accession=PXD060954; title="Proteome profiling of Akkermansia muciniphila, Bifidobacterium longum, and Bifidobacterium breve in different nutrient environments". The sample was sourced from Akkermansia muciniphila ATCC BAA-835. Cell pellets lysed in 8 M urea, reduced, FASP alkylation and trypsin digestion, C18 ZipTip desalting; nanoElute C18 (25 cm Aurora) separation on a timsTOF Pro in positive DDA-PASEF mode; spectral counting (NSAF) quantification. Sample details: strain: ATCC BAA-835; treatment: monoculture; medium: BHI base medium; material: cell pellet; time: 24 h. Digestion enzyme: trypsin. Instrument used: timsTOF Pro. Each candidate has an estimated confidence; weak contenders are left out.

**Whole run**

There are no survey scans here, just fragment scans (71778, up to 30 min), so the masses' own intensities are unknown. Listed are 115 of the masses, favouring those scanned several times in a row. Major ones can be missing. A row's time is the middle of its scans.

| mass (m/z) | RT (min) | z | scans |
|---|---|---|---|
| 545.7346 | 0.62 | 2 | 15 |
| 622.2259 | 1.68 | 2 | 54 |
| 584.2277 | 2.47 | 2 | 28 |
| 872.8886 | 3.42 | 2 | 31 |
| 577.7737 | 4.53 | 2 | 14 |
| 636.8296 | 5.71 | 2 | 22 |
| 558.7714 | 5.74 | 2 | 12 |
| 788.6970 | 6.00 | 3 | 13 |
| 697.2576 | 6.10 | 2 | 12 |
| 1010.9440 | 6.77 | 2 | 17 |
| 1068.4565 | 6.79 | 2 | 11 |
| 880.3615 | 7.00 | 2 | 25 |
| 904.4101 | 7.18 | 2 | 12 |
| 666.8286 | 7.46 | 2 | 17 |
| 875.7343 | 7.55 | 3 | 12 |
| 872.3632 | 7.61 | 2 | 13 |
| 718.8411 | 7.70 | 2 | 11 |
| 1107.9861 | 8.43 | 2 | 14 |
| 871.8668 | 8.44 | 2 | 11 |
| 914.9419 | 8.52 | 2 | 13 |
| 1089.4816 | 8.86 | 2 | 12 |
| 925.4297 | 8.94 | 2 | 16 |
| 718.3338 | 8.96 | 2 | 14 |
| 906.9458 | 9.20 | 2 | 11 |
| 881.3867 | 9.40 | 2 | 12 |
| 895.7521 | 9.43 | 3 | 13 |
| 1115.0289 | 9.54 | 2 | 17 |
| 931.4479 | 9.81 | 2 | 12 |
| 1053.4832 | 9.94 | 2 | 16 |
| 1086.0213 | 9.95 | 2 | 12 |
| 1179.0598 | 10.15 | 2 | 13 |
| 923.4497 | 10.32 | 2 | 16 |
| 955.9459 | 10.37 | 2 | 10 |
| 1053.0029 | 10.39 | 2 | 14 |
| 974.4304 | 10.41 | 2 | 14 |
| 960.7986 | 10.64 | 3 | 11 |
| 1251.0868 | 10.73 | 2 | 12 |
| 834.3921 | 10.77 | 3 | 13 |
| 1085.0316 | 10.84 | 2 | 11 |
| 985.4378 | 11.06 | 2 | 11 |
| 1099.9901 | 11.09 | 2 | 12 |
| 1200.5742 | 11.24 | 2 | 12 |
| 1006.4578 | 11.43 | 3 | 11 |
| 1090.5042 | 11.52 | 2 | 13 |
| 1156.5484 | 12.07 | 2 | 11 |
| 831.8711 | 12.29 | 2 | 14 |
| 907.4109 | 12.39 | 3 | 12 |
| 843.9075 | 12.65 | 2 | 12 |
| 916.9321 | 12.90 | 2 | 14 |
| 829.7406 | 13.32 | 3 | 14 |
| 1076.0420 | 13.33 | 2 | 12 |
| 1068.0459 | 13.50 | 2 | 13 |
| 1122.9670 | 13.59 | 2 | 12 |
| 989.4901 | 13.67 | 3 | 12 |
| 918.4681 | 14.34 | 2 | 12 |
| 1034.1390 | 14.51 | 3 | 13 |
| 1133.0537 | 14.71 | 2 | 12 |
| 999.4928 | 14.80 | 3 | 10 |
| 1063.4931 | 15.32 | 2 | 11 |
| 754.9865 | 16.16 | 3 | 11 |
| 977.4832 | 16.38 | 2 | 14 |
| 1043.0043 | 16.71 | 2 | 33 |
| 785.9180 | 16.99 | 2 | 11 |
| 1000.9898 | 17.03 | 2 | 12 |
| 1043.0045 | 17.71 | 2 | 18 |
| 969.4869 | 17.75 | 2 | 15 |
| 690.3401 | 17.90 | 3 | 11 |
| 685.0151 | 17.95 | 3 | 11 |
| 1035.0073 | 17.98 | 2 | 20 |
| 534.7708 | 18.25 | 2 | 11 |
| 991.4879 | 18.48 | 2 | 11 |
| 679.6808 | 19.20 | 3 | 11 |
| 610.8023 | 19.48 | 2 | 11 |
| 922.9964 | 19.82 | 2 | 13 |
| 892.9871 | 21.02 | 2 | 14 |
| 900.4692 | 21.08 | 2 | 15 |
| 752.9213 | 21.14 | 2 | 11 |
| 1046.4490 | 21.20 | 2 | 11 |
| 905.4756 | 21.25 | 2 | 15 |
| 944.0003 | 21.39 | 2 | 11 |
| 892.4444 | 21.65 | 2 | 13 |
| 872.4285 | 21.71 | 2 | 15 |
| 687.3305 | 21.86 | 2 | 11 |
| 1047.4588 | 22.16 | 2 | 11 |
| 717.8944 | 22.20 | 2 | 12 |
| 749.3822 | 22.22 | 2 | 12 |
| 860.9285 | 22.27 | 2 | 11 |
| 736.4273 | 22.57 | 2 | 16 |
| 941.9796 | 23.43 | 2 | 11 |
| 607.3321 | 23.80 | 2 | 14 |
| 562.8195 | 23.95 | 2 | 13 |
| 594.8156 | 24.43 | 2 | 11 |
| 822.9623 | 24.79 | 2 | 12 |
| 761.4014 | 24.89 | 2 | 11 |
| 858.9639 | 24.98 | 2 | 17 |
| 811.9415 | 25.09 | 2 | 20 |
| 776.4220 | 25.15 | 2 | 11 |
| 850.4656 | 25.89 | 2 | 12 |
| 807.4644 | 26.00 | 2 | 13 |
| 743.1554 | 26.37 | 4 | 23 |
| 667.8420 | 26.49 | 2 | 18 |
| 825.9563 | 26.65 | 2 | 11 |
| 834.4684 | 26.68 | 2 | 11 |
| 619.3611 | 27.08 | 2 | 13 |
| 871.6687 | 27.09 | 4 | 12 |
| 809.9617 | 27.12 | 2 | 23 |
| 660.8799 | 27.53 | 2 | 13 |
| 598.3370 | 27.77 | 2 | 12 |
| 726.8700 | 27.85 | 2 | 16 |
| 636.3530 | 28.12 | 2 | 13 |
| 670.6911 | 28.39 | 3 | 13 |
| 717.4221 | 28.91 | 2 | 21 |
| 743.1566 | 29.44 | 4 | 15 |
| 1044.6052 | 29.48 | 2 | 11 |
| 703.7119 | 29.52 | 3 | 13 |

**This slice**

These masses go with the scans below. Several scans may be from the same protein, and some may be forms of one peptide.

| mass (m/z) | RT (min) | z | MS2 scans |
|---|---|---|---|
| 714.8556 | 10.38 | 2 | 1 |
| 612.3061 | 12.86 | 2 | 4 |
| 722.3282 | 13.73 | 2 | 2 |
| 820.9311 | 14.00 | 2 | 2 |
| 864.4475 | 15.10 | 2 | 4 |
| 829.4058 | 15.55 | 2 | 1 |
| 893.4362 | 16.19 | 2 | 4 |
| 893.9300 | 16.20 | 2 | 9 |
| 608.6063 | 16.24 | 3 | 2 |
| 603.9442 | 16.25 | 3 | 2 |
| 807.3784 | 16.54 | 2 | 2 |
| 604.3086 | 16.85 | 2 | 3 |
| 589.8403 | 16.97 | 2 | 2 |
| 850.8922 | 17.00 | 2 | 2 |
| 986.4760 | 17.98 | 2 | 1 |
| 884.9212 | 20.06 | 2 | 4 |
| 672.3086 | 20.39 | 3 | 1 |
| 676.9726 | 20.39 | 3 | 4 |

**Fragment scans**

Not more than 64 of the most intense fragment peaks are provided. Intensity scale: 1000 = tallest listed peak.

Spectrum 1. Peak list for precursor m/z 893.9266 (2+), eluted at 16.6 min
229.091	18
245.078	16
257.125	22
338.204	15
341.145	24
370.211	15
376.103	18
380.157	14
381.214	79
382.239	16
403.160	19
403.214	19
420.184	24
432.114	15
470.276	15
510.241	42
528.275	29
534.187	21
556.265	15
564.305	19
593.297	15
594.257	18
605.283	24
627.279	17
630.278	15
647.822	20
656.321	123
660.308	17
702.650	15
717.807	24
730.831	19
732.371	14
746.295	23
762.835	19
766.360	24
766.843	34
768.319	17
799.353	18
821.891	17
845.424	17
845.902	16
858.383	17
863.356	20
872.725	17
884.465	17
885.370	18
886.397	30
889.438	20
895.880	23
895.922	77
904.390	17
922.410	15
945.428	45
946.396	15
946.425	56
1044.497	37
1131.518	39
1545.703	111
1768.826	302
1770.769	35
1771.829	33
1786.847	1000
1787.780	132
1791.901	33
Proposed peptides:
- QLLGN[+0.9840]ESVSESNFYAK 0.80
- none of these 0.20
Source protein: Prepilin-type N-terminal cleavage/methylation domain-containing protein (Amuc_0394, B2UNC1), if the peptide is right
Ions assigned:
m/z 338.20: b3-NH3
m/z 381.21: y3
m/z 528.28: y4
m/z 656.32: b6
m/z 858.38: y7
m/z 945.43: y8
m/z 1044.50: y9
m/z 1131.52: y10
m/z 1545.70: y14
m/z 1786.85: parent

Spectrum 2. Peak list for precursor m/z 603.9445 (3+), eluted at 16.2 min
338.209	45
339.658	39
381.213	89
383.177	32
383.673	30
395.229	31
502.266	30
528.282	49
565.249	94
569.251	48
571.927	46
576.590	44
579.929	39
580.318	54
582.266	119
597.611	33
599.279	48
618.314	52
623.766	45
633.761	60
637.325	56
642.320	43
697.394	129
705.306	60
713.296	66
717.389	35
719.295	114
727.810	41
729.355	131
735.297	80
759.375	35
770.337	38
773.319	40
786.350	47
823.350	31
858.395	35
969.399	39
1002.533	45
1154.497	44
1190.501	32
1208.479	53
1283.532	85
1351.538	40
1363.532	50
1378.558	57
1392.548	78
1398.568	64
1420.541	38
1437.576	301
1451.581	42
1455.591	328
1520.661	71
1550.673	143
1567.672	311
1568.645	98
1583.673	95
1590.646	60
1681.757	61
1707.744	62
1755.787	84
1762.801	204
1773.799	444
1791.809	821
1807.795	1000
Proposed peptides:
- QLLGNESVSESNFYAK with an aluminium ion in place of three protons (+23.958 Da); the site is not settled 0.90
Source protein: Prepilin-type N-terminal cleavage/methylation domain-containing protein (Amuc_0394, B2UNC1)
Ions assigned:
m/z 338.21: b3-NH3
m/z 381.21: y3
m/z 395.23: b4-NH3
m/z 528.28: y4
m/z 633.76: y11-H2O^2
m/z 642.32: y5
m/z 719.30: y13-H2O^2
m/z 729.36: y6
m/z 858.40: y7
m/z 1398.57: y12
m/z 1437.58: y13-H2O
m/z 1455.59: y13
m/z 1550.67: y14-H2O
m/z 1681.76: y15

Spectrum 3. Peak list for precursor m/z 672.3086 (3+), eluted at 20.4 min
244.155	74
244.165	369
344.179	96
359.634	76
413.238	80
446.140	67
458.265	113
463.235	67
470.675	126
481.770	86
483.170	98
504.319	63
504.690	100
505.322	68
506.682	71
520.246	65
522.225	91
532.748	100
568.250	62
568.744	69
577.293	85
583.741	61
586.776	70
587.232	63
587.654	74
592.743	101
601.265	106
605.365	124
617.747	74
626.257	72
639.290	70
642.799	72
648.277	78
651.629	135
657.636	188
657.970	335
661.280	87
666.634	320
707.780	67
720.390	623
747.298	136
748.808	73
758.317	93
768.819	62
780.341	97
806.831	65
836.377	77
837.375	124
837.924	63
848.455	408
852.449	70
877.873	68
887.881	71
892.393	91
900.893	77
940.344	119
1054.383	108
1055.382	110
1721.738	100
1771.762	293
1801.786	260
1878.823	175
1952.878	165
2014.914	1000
Proposed peptides:
- TLELDDNDNLQDTFIPK and an aluminium ion in place of three protons (+23.958 Da), position not fixed by the fragments 0.90
Source protein: Prepilin-type N-terminal cleavage/methylation domain-containing protein (Amuc_0394, B2UNC1)
Ions assigned:
m/z 244.17: y2
m/z 344.18: b3
m/z 504.32: y4
m/z 605.37: y5
m/z 666.63: parent-NH3^3
m/z 720.39: y6
m/z 836.38: y14^2
m/z 848.46: y7
m/z 892.39: y15-NH3^2
m/z 900.89: y15^2
m/z 940.34: b8
m/z 1054.38: b9
m/z 1055.38: b9 iso1
m/z 1771.76: b15
m/z 2014.91: parent

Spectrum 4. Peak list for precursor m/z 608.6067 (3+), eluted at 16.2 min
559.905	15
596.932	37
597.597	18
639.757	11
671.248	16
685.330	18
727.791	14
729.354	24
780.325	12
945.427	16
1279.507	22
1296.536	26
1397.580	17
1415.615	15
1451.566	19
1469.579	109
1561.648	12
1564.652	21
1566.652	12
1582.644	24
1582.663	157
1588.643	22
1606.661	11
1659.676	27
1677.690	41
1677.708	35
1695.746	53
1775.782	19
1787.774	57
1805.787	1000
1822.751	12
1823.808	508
Compared with scan 2, the neutral mass is about 13.99 Da heavier. The peaks in common include that scan's y6. Moved by the same mass: that scan's y13 to 1469.58, y15 to 1695.75.
Proposed peptides:
- QLLGNESVSESNFYAK, carrying a calcium ion in place of two protons (+37.947 Da) at an undetermined site 0.90
Source protein: Prepilin-type N-terminal cleavage/methylation domain-containing protein (Amuc_0394, B2UNC1)
Ions assigned:
m/z 729.35: y6
m/z 945.43: y8
m/z 1279.51: b12-NH3
m/z 1296.54: b12
m/z 1451.57: y13-H2O
m/z 1469.58: y13
m/z 1564.65: y14-H2O
m/z 1582.66: y14
m/z 1588.64: b14-H2O
m/z 1606.66: b14
m/z 1659.68: b15-H2O
m/z 1677.71: b15
m/z 1695.75: y15
m/z 1823.81: parent

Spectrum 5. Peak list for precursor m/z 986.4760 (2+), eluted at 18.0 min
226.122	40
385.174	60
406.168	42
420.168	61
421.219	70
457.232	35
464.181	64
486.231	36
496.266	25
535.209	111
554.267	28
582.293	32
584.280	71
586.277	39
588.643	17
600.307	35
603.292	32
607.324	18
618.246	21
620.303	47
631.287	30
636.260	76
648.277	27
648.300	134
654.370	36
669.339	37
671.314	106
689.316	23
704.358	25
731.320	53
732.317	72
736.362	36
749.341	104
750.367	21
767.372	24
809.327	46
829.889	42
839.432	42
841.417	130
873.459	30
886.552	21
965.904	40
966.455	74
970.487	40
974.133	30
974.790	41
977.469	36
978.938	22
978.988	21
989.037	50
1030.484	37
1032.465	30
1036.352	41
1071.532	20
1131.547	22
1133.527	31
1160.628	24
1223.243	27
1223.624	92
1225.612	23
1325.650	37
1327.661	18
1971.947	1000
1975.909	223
Proposed peptides:
- YDGQALTPGEVGISYVM[+15.9949]R 0.99
Source protein: Prepilin-type N-terminal cleavage/methylation domain-containing protein (Amuc_0394, B2UNC1)
Ions assigned:
m/z 421.22: y3
m/z 464.18: b4
m/z 535.21: b5
m/z 584.28: y4
m/z 603.29: y11-H2O^2
m/z 620.30: a6
m/z 648.30: b6
m/z 671.31: y5
m/z 731.32: b7-H2O
m/z 732.32: b7-NH3
m/z 749.34: b7
m/z 767.37: y6-NH3
m/z 841.42: y7
m/z 977.47: parent-H2O^2
m/z 1032.47: b10
m/z 1131.55: b11
m/z 1223.62: y11
m/z 1971.95: parent

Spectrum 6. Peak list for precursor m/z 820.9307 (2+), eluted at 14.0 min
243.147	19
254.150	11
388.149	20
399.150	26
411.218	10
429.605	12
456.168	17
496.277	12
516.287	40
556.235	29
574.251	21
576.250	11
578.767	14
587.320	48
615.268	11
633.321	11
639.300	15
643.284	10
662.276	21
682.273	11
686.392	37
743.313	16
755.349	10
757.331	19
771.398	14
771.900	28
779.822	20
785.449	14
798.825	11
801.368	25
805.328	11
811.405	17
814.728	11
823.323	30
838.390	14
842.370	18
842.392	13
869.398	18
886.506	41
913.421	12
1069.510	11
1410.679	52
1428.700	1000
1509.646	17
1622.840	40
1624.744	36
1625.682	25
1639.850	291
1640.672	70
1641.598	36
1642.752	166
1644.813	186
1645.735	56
Proposed peptides:
- VLPGEDGSTVVAGNAVR 0.99
Source protein: Prepilin-type N-terminal cleavage/methylation domain-containing protein (Amuc_0394, B2UNC1)
Ions assigned:
m/z 399.15: internal PGED
m/z 456.17: internal PGEDG
m/z 496.28: b5
m/z 516.29: y5
m/z 587.32: y6
m/z 686.39: y7
m/z 755.35: b8
m/z 771.40: y16^2
m/z 785.45: y8
m/z 838.39: b9-H2O
m/z 886.51: y9
m/z 1410.68: y15-H2O
m/z 1428.70: y15

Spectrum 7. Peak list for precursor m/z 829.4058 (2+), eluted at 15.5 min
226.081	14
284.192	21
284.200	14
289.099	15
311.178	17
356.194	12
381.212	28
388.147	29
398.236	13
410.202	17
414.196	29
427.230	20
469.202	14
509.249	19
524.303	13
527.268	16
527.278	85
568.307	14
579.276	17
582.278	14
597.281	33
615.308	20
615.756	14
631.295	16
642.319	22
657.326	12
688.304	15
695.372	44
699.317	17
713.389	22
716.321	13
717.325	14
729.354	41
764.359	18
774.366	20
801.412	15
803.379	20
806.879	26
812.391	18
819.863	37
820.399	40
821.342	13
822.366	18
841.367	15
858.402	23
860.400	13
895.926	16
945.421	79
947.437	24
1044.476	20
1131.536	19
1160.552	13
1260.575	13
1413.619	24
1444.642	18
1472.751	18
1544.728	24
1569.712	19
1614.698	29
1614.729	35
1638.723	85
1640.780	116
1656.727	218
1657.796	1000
Compared with scan 2, this peptide measures about 152.01 Da lighter. The peaks in common include that scan's y3, y5, y6 and y7.
Proposed peptides:
- LLGNESVSESNFYAK 0.99
Source protein: Prepilin-type N-terminal cleavage/methylation domain-containing protein (Amuc_0394, B2UNC1)
Ions assigned:
m/z 284.20: b3
m/z 381.21: y3
m/z 388.15: internal GNES
m/z 398.24: b4
m/z 414.20: internal LGNE
m/z 527.28: b5
m/z 597.28: b6-NH3
m/z 642.32: y5
m/z 695.37: b7-H2O
m/z 713.39: b7
m/z 716.32: y13^2
m/z 729.35: y6
m/z 764.36: y14-NH3^2
m/z 820.40: parent-H2O^2
m/z 841.37: y7-NH3
m/z 858.40: y7
m/z 945.42: y8
m/z 1131.54: y10
m/z 1260.58: y11
m/z 1413.62: y13-H2O
m/z 1544.73: y14
m/z 1657.80: parent

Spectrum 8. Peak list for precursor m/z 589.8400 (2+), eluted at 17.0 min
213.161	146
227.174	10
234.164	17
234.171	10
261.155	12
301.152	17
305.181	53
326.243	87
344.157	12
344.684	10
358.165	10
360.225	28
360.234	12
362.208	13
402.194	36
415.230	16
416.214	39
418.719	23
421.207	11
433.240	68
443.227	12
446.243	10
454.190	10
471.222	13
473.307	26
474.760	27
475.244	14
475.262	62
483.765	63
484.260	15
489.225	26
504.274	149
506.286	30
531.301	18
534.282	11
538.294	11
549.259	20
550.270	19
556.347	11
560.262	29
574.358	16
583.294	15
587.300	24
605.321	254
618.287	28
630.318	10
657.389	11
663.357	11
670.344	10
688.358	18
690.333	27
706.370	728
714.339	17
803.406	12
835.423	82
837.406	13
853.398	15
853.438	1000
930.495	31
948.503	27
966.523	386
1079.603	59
Proposed peptides:
- VLIFTTAQSAK 0.99
Source protein: Prepilin-type N-terminal cleavage/methylation domain-containing protein (Amuc_0394, B2UNC1)
Ions assigned:
m/z 213.16: b2
m/z 227.17: internal LI
m/z 305.18: y3
m/z 326.24: b3
m/z 344.68: y7-H2O^2
m/z 362.21: internal IFT
m/z 402.19: internal TTAQ
m/z 415.23: y4-H2O
m/z 416.21: y4-NH3
m/z 421.21: internal FTTA
m/z 433.24: y4
m/z 473.31: b4
m/z 474.76: y9-H2O^2
m/z 483.77: y9^2
m/z 504.27: y5
m/z 531.30: y10-H2O^2
m/z 556.35: b5-H2O
m/z 574.36: b5
m/z 605.32: y6
m/z 657.39: b6-H2O
m/z 688.36: y7-H2O
m/z 706.37: y7
m/z 835.42: y8-H2O
m/z 853.44: y8
m/z 948.50: y9-H2O
m/z 966.52: y9
m/z 1079.60: y10

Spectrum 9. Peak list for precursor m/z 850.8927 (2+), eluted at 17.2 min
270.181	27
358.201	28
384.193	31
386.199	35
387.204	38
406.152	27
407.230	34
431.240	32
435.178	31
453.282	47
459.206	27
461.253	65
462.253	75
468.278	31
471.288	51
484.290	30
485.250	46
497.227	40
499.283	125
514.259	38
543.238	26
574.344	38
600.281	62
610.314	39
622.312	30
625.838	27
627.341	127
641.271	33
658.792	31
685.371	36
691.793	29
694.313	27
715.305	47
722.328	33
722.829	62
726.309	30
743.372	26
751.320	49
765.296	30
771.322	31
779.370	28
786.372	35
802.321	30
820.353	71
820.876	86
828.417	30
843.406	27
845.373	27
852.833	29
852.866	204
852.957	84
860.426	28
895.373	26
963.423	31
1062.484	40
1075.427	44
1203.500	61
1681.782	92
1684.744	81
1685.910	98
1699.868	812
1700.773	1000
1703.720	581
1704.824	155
Proposed peptides:
- SGLGALQGDTSNDYFR 0.65
- none of these 0.35
Source protein: Prepilin-type N-terminal cleavage/methylation domain-containing protein (Amuc_0394, B2UNC1), if the peptide is right
Ions assigned:
m/z 386.20: b5
m/z 471.29: a6
m/z 485.25: y3
m/z 499.28: b6
m/z 600.28: y4
m/z 610.31: b7-NH3
m/z 627.34: b7
m/z 722.33: y13^2
m/z 1700.77: parent

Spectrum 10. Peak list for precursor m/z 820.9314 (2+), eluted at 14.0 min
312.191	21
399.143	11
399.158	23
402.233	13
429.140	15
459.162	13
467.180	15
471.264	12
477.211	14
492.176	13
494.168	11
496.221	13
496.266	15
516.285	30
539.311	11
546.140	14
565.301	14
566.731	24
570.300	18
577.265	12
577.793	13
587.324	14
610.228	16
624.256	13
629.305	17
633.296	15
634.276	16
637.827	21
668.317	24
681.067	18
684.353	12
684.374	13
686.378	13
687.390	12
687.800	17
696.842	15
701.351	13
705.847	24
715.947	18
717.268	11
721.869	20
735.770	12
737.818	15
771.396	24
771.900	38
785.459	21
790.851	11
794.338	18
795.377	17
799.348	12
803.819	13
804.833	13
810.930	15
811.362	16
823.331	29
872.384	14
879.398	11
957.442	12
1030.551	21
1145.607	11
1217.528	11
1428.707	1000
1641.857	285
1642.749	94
The same precursor as scan 6 and at about the same time. The peaks in common include that scan's y5, y6, y8, y15 and y16^2.
Proposed peptides:
- VLPGEDGSTVVAGNAVR 0.99
Source protein: Prepilin-type N-terminal cleavage/methylation domain-containing protein (Amuc_0394, B2UNC1)
Ions assigned:
m/z 516.29: y5
m/z 570.30: y6-NH3
m/z 587.32: y6
m/z 629.31: y13-NH3^2
m/z 637.83: y13^2
m/z 668.32: b7
m/z 705.85: y15-H2O^2
m/z 771.40: y16^2
m/z 771.90: y16^2 iso1
m/z 785.46: y8
m/z 1030.55: y11
m/z 1145.61: y12
m/z 1428.71: y15

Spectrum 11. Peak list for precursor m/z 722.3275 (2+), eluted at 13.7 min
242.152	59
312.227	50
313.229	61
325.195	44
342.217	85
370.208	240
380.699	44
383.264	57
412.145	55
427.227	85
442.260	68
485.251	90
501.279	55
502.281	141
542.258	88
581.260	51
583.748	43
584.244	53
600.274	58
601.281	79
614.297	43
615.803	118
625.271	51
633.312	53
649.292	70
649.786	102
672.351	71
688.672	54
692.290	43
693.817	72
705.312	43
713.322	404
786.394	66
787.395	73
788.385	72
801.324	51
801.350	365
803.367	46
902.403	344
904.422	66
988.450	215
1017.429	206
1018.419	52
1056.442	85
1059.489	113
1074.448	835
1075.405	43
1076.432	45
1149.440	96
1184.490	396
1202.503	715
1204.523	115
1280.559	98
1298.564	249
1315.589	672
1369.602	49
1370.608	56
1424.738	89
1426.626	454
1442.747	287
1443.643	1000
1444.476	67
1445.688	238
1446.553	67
Proposed peptides:
- GALQGDTSNDYFR 0.99
Source protein: Prepilin-type N-terminal cleavage/methylation domain-containing protein (Amuc_0394, B2UNC1)
Ions assigned:
m/z 242.15: b3
m/z 370.21: b4
m/z 427.23: b5
m/z 485.25: y3
m/z 542.26: b6
m/z 600.27: y4
m/z 649.29: y11-H2O^2
m/z 649.79: y11-NH3^2
m/z 693.82: y12^2
m/z 713.32: parent-H2O^2
m/z 801.35: y6
m/z 902.40: y7
m/z 1017.43: y8
m/z 1056.44: y9-H2O
m/z 1074.45: y9
m/z 1184.49: y10-H2O
m/z 1202.50: y10
m/z 1298.56: y11-NH3
m/z 1315.59: y11
m/z 1369.60: y12-NH3
m/z 1370.61: y12-NH3 iso1
m/z 1443.64: parent

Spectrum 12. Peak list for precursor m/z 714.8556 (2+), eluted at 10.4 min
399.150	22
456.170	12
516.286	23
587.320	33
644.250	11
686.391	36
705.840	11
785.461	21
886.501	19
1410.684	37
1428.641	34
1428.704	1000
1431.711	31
Compared with scan 6, the neutral mass is about 212.15 Da lighter. Recurring here: scan 6's y5, y6, y7, y8 and y9.
Proposed peptides:
- PGEDGSTVVAGNAVR 0.90
Source protein: Prepilin-type N-terminal cleavage/methylation domain-containing protein (Amuc_0394, B2UNC1)
Ions assigned:
m/z 399.15: b4
m/z 456.17: b5
m/z 516.29: y5
m/z 587.32: y6
m/z 644.25: b7
m/z 686.39: y7
m/z 705.84: parent-H2O^2
m/z 785.46: y8
m/z 886.50: y9
m/z 1428.70: parent

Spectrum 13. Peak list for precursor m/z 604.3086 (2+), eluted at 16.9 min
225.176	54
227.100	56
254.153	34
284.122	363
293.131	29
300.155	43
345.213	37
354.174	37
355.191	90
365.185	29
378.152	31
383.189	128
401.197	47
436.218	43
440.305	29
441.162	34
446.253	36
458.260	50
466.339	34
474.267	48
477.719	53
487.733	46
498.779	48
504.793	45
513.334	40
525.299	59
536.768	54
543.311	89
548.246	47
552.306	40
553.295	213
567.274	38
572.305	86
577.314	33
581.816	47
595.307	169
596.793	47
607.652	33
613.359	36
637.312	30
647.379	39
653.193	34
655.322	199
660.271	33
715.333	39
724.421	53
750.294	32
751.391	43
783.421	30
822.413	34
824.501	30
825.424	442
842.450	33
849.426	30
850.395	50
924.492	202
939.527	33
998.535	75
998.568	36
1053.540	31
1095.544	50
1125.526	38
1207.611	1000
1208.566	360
Proposed peptides:
- PGEVGISYVMR 0.65
- none of these 0.35
Source protein: Prepilin-type N-terminal cleavage/methylation domain-containing protein (Amuc_0394, B2UNC1), if the peptide is right
Ions assigned:
m/z 284.12: b3
m/z 365.19: b4-H2O
m/z 383.19: b4
m/z 525.30: a6
m/z 553.30: b6
m/z 595.31: parent-H2O^2
m/z 637.31: y5-H2O
m/z 655.32: y5
m/z 825.42: y7
m/z 924.49: y8
m/z 1053.54: y9
m/z 1207.61: parent

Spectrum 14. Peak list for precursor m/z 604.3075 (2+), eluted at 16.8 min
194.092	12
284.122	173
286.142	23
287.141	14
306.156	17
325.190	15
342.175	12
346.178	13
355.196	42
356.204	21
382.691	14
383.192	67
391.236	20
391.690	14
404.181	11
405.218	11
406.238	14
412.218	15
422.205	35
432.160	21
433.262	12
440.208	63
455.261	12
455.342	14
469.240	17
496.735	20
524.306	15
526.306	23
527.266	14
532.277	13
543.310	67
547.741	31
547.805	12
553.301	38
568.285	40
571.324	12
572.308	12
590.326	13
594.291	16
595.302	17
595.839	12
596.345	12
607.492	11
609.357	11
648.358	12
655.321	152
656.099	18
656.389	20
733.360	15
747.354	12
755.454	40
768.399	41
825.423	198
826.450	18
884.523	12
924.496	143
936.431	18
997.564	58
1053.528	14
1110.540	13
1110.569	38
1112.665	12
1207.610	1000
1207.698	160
Proposed peptides:
- PGEVGISYVMR 0.99
Source protein: Prepilin-type N-terminal cleavage/methylation domain-containing protein (Amuc_0394, B2UNC1)
Ions assigned:
m/z 284.12: b3
m/z 306.16: y2
m/z 355.20: a4
m/z 383.19: b4
m/z 405.22: y3
m/z 412.22: a5
m/z 422.21: b5-H2O
m/z 440.21: b5
m/z 527.27: y9^2
m/z 553.30: b6
m/z 568.29: y4
m/z 595.30: parent-H2O^2
m/z 655.32: y5
m/z 768.40: y6
m/z 825.42: y7
m/z 924.50: y8
m/z 1053.53: y9
m/z 1110.57: y10
m/z 1207.61: parent

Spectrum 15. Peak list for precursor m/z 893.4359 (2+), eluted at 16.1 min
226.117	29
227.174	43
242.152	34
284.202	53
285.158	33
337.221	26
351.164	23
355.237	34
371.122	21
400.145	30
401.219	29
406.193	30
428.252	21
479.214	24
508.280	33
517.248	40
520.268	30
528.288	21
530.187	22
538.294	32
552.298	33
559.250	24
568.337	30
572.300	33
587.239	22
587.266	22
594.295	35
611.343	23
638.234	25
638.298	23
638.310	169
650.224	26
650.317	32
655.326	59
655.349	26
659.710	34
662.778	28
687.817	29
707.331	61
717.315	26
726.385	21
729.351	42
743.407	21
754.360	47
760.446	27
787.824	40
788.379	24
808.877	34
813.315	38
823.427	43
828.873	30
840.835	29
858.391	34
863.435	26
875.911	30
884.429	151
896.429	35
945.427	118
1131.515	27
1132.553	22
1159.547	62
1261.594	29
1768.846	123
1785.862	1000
Compared with scan 2, this peptide measures about 23.95 Da lighter. The peaks in common include scan 2's y4, y6 and y7.
Proposed peptides:
- QLLGNESVSESNFYAK 0.99
Source protein: Prepilin-type N-terminal cleavage/methylation domain-containing protein (Amuc_0394, B2UNC1)
Ions assigned:
m/z 242.15: b2
m/z 285.16: internal LGN
m/z 337.22: b3-H2O
m/z 355.24: b3
m/z 508.28: b5-H2O
m/z 528.29: y4
m/z 638.31: b6-NH3
m/z 655.35: b6
m/z 687.82: y12^2
m/z 707.33: y13-H2O^2
m/z 729.35: y6
m/z 823.43: b8-H2O
m/z 858.39: y7
m/z 884.43: parent-H2O^2
m/z 945.43: y8
m/z 1131.52: y10

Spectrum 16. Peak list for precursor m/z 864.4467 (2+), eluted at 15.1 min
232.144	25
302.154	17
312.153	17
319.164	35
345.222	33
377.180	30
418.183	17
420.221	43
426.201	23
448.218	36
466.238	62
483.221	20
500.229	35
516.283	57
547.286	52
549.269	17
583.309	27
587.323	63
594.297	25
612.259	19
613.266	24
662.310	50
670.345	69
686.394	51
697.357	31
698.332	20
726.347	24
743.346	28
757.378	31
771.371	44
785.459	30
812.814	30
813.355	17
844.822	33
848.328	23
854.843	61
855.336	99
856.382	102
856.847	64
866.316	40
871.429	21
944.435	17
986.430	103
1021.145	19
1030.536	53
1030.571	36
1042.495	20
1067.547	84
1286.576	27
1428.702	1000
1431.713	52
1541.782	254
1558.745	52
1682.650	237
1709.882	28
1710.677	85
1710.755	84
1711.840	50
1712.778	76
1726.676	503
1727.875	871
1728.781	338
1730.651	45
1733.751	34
Relative to scan 10, the neutral mass is about 87.03 Da heavier. The peaks in common include scan 10's y5, y6, y8 and y15.
Proposed peptides:
- SVLPGEDGSTVVAGNAVR 0.99
Source protein: Prepilin-type N-terminal cleavage/methylation domain-containing protein (Amuc_0394, B2UNC1)
Ions assigned:
m/z 345.22: y3
m/z 516.28: y5
m/z 583.31: b6
m/z 587.32: y6
m/z 686.39: y7
m/z 698.33: b7
m/z 785.46: y8
m/z 1042.50: b11
m/z 1428.70: y15
m/z 1541.78: y16
m/z 1727.88: parent

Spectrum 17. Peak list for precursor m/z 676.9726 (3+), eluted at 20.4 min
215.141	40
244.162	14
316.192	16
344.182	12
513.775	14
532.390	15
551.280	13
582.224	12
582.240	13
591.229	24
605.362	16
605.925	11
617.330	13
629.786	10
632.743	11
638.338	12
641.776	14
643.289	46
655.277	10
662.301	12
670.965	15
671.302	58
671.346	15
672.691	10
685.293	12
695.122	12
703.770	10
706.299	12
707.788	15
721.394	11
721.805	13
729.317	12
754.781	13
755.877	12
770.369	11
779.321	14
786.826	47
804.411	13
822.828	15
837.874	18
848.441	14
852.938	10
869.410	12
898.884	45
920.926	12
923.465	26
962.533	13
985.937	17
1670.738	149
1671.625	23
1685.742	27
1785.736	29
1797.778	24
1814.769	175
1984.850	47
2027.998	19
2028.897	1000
Proposed peptides:
- TLELDDNDNLQDTFIPK and a calcium ion in place of two protons (+37.947 Da), position not fixed by the fragments 0.40
- none of these 0.60
Source protein: Prepilin-type N-terminal cleavage/methylation domain-containing protein (Amuc_0394, B2UNC1), if the peptide is right
Ions assigned:
m/z 215.14: b2
m/z 244.16: y2
m/z 316.19: a3
m/z 344.18: b3
m/z 605.36: y5
m/z 643.29: y16^3
m/z 670.97: parent-H2O^3
m/z 671.30: parent-NH3^3
m/z 729.32: y12^2
m/z 786.83: y13^2
m/z 848.44: y7
m/z 898.88: y15-H2O^2
m/z 1685.74: y14
m/z 1785.74: b15
m/z 1797.78: y15-NH3
m/z 1814.77: y15
m/z 2028.90: parent

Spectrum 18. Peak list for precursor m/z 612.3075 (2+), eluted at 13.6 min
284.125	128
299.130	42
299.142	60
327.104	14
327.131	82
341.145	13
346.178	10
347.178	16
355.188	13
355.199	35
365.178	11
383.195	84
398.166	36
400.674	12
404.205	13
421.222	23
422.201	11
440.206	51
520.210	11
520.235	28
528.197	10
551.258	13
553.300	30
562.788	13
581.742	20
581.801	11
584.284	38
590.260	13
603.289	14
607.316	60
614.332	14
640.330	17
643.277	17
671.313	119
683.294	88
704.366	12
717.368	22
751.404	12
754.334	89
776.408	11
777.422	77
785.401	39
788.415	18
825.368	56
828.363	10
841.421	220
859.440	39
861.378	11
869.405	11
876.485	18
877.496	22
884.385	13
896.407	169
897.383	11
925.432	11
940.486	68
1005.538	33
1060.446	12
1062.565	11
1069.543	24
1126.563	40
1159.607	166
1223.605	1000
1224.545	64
Compared with scan 14, the neutral mass is about 16.00 Da heavier. The peaks in common include scan 14's b3, b4, b5 and b6. Shifted by that mass: that scan's y3 to 421.22, y4 to 584.28, y5 to 671.31, y7 to 841.42, y8 to 940.49.
Proposed peptides:
- PGEVGISYVM[+15.9949]R 0.99
Source protein: Prepilin-type N-terminal cleavage/methylation domain-containing protein (Amuc_0394, B2UNC1)
Ions assigned:
m/z 284.13: b3
m/z 355.20: a4
m/z 365.18: b4-H2O
m/z 383.20: b4
m/z 421.22: y3
m/z 422.20: b5-H2O
m/z 440.21: b5
m/z 553.30: b6
m/z 584.28: y4
m/z 607.32: y5-CH4SO
m/z 640.33: b7
m/z 671.31: y5
m/z 777.42: y7-CH4SO
m/z 841.42: y7
m/z 940.49: y8
m/z 1005.54: y9-CH4SO
m/z 1069.54: y9
m/z 1126.56: y10
m/z 1223.61: parent

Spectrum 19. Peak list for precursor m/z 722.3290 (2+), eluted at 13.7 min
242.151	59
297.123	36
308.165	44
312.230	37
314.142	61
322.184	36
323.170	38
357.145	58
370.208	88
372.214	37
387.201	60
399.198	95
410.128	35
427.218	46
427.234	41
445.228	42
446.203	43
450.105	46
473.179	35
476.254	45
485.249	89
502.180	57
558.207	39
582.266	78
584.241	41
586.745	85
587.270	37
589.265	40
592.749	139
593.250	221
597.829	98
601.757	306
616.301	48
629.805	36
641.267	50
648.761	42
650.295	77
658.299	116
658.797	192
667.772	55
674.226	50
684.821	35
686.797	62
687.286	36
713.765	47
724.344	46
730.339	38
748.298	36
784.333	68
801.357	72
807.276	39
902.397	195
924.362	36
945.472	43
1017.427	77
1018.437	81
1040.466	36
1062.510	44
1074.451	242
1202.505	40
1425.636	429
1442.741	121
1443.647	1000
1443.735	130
The same precursor as scan 11 and at about the same time. The peaks in common include scan 11's b4, b5, y3, y6, y7, y8, y9 and y10.
Proposed peptides:
- GALQGDTSNDYFR 0.99
Source protein: Prepilin-type N-terminal cleavage/methylation domain-containing protein (Amuc_0394, B2UNC1)
Ions assigned:
m/z 242.15: b3
m/z 322.18: y2
m/z 370.21: b4
m/z 427.23: b5
m/z 485.25: y3
m/z 582.27: y4-H2O
m/z 592.75: y10-H2O^2
m/z 593.25: y10-NH3^2
m/z 601.76: y10^2
m/z 658.30: y11^2
m/z 684.82: y12-H2O^2
m/z 730.34: b8
m/z 784.33: y6-NH3
m/z 801.36: y6
m/z 902.40: y7
m/z 1017.43: y8
m/z 1018.44: y8 iso1
m/z 1074.45: y9
m/z 1202.51: y10
m/z 1443.65: parent

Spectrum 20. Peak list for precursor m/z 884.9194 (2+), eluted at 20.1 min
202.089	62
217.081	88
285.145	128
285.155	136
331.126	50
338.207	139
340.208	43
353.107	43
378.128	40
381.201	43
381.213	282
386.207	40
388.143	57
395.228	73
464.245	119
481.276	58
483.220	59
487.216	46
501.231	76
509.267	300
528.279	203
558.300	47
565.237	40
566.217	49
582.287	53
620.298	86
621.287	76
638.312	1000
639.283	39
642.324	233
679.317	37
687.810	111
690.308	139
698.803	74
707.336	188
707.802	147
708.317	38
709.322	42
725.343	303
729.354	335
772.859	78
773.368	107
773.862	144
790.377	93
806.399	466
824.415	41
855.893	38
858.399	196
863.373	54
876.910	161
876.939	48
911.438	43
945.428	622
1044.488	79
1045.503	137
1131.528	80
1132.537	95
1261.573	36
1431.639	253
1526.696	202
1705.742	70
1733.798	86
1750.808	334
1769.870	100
Against scan 15, this peptide measures about 17.03 Da lighter. Recurring here: scan 15's y4, y6, y7, y8, y10 and y12^2. Shifted by that mass: scan 15's b3 to 338.21, b6 to 638.31.
Proposed peptides:
- [-17.0265]-QLLGNESVSESNFYAK 0.99
Source protein: Prepilin-type N-terminal cleavage/methylation domain-containing protein (Amuc_0394, B2UNC1)
Ions assigned:
m/z 217.08: internal ES
m/z 285.16: internal LGN
m/z 331.13: internal NES
m/z 338.21: b3
m/z 381.21: y3
m/z 388.14: internal GNES
m/z 395.23: b4
m/z 481.28: a5
m/z 509.27: b5
m/z 528.28: y4
m/z 620.30: b6-H2O
m/z 621.29: b6-NH3
m/z 638.31: b6
m/z 642.32: y5
m/z 687.81: y12^2
m/z 707.34: b7-H2O
m/z 707.80: y13-NH3^2
m/z 708.32: b7-NH3
m/z 725.34: b7
m/z 729.35: y6
m/z 772.86: y14^2
m/z 806.40: b8-H2O
m/z 824.42: b8
m/z 858.40: y7
m/z 911.44: b9
m/z 945.43: y8
m/z 1044.49: y9
m/z 1131.53: y10
m/z 1132.54: y10 iso1
m/z 1431.64: y13
m/z 1526.70: y14-H2O

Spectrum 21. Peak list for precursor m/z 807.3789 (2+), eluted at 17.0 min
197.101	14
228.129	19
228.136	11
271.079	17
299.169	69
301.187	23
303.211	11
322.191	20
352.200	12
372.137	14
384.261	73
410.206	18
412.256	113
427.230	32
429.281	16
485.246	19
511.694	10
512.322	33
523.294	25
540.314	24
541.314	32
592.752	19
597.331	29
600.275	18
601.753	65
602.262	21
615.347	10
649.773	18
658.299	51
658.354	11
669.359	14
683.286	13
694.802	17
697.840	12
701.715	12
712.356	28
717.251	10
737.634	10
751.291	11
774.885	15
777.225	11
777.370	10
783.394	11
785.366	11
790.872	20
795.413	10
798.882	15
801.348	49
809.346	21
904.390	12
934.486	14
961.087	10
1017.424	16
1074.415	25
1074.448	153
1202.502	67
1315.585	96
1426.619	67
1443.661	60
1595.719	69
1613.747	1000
Relative to scan 19, the neutral mass is about 170.10 Da heavier. The peaks in common include scan 19's y2, y3, y6, y8, y9, y10, y10^2 and y11^2. Moved by the same mass: scan 19's b3 to 412.26 (b5 here), b4 to 540.31 (b6 here), b5 to 597.33 (b7 here).
Proposed peptides:
- GLGALQGDTSNDYFR 0.99
Source protein: Prepilin-type N-terminal cleavage/methylation domain-containing protein (Amuc_0394, B2UNC1)
Ions assigned:
m/z 228.14: b3
m/z 299.17: b4
m/z 322.19: y2
m/z 384.26: a5
m/z 412.26: b5
m/z 485.25: y3
m/z 523.29: b6-NH3
m/z 540.31: b6
m/z 592.75: y10-H2O^2
m/z 597.33: b7
m/z 600.28: y4
m/z 601.75: y10^2
m/z 658.30: y11^2
m/z 712.36: b8
m/z 795.41: b9-H2O
m/z 798.88: parent-NH3^2
m/z 801.35: y6
m/z 1017.42: y8
m/z 1074.45: y9
m/z 1202.50: y10
m/z 1315.59: y11
m/z 1426.62: y13-NH3
m/z 1443.66: y13
m/z 1613.75: parent

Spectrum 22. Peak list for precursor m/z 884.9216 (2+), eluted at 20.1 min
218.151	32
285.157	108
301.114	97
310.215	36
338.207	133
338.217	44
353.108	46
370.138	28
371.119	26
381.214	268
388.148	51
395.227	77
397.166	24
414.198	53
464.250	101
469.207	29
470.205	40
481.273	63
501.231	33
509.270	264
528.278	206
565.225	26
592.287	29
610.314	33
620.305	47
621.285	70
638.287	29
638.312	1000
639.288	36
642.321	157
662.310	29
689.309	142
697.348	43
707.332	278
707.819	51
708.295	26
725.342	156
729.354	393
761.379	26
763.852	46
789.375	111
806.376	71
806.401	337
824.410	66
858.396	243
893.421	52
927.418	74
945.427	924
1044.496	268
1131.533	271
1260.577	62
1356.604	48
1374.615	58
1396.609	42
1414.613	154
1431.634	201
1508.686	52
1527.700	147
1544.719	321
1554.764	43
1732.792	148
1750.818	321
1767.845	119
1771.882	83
The same precursor as scan 20 and at about the same time. The peaks in common include scan 20's y4, y5, y6, y7, y8, y9, y10 and y13.
Proposed peptides:
- [-17.0265]-QLLGNESVSESNFYAK 0.99
Source protein: Prepilin-type N-terminal cleavage/methylation domain-containing protein (Amuc_0394, B2UNC1)
Ions assigned:
m/z 218.15: y2
m/z 285.16: internal LGN
m/z 301.11: internal GNE
m/z 310.22: a3
m/z 338.21: b3
m/z 381.21: y3
m/z 395.23: b4
m/z 414.20: internal LGNE
m/z 481.27: a5
m/z 509.27: b5
m/z 528.28: y4
m/z 610.31: a6
m/z 620.31: b6-H2O
m/z 621.29: b6-NH3
m/z 638.31: b6
m/z 642.32: y5
m/z 697.35: a7
m/z 707.33: b7-H2O
m/z 725.34: b7
m/z 729.35: y6
m/z 763.85: y14-H2O^2
m/z 806.40: b8-H2O
m/z 824.41: b8
m/z 858.40: y7
m/z 927.42: y8-H2O
m/z 945.43: y8
m/z 1044.50: y9
m/z 1131.53: y10
m/z 1260.58: y11
m/z 1356.60: y12-H2O
m/z 1374.62: y12
m/z 1414.61: y13-NH3
m/z 1431.63: y13
m/z 1527.70: y14-NH3
m/z 1544.72: y14

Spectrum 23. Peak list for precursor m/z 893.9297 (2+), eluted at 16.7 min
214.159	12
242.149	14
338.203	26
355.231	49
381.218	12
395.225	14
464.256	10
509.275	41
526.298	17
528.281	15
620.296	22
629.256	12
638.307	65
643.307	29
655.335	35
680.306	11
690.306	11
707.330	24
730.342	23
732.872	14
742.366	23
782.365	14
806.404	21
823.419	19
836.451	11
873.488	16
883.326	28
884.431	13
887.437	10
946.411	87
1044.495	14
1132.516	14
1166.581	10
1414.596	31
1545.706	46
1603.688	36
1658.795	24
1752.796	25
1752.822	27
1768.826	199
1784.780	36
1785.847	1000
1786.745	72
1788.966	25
Relative to scan 15, this peptide measures about 0.99 Da heavier. Recurring here: scan 15's b2, b3, b6 and y4. Moved by the same mass: scan 15's y6 to 730.34, y8 to 946.41, y10 to 1132.52.
Proposed peptides:
- QLLGNESVSESN[+0.9840]FYAK 0.99
Source protein: Prepilin-type N-terminal cleavage/methylation domain-containing protein (Amuc_0394, B2UNC1)
Ions assigned:
m/z 214.16: a2
m/z 242.15: b2
m/z 338.20: b3-NH3
m/z 355.23: b3
m/z 381.22: y3
m/z 395.23: b4-NH3
m/z 509.28: b5-NH3
m/z 526.30: b5
m/z 528.28: y4
m/z 638.31: b6-NH3
m/z 643.31: y5
m/z 655.34: b6
m/z 730.34: y6
m/z 742.37: b7
m/z 823.42: b8-H2O
m/z 946.41: y8
m/z 1132.52: y10
m/z 1414.60: y13-H2O
m/z 1545.71: y14
m/z 1658.80: y15

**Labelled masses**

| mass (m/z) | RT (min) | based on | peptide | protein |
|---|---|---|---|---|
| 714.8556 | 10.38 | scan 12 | PGEDGSTVVAGNAVR | Prepilin-type N-terminal cleavage/methylation domain-containing protein (B2UNC1) |
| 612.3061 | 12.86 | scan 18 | PGEVGISYVM[+15.9949]R | Prepilin-type N-terminal cleavage/methylation domain-containing protein (B2UNC1) |
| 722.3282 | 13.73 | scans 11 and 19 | GALQGDTSNDYFR | Prepilin-type N-terminal cleavage/methylation domain-containing protein (B2UNC1) |
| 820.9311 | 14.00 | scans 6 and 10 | VLPGEDGSTVVAGNAVR | Prepilin-type N-terminal cleavage/methylation domain-containing protein (B2UNC1) |
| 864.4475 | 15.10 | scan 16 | SVLPGEDGSTVVAGNAVR | Prepilin-type N-terminal cleavage/methylation domain-containing protein (B2UNC1) |
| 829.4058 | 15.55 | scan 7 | LLGNESVSESNFYAK | Prepilin-type N-terminal cleavage/methylation domain-containing protein (B2UNC1) |
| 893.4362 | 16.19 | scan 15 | QLLGNESVSESNFYAK | Prepilin-type N-terminal cleavage/methylation domain-containing protein (B2UNC1) |
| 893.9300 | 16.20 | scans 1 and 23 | QLLGNESVSESN[+0.9840]FYAK | Prepilin-type N-terminal cleavage/methylation domain-containing protein (B2UNC1) |
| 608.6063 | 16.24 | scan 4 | QLLGNESVSESNFYAK with a calcium ion in place of two protons (+37.947 Da); the site is not settled | Prepilin-type N-terminal cleavage/methylation domain-containing protein (B2UNC1) |
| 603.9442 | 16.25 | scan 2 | QLLGNESVSESNFYAK with an aluminium ion in place of three protons (+23.958 Da); the site is not settled | Prepilin-type N-terminal cleavage/methylation domain-containing protein (B2UNC1) |
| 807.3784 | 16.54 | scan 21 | GLGALQGDTSNDYFR | Prepilin-type N-terminal cleavage/methylation domain-containing protein (B2UNC1) |
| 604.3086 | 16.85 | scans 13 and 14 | PGEVGISYVMR | Prepilin-type N-terminal cleavage/methylation domain-containing protein (B2UNC1) |
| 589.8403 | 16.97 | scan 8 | VLIFTTAQSAK | Prepilin-type N-terminal cleavage/methylation domain-containing protein (B2UNC1) |
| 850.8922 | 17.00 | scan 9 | SGLGALQGDTSNDYFR (uncertain) | Prepilin-type N-terminal cleavage/methylation domain-containing protein (B2UNC1), if the peptide is right |
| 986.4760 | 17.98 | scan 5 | YDGQALTPGEVGISYVM[+15.9949]R | Prepilin-type N-terminal cleavage/methylation domain-containing protein (B2UNC1) |
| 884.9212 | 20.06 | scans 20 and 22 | [-17.0265]-QLLGNESVSESNFYAK | Prepilin-type N-terminal cleavage/methylation domain-containing protein (B2UNC1) |
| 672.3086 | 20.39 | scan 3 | TLELDDNDNLQDTFIPK with an aluminium ion in place of three protons (+23.958 Da); the site is not settled | Prepilin-type N-terminal cleavage/methylation domain-containing protein (B2UNC1) |
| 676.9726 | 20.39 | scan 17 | TLELDDNDNLQDTFIPK with a calcium ion in place of two protons (+37.947 Da) (unlocalised) (only a guess) | Prepilin-type N-terminal cleavage/methylation domain-containing protein (B2UNC1), if the peptide is right |

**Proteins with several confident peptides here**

- Scans 2, 3, 4, 5, 6, 7, 8, 10, 11, 12, 14, 15, 16, 18, 19, 20, 21, 22 and 23: 11 peptides of Prepilin-type N-terminal cleavage/methylation domain-containing protein (Amuc_0394, B2UNC1). These scans cover residues 90-120, 137-154, 177-194 and 204-231 of its 252 residues. Scans 1, 9, 13 and 17 may belong here too.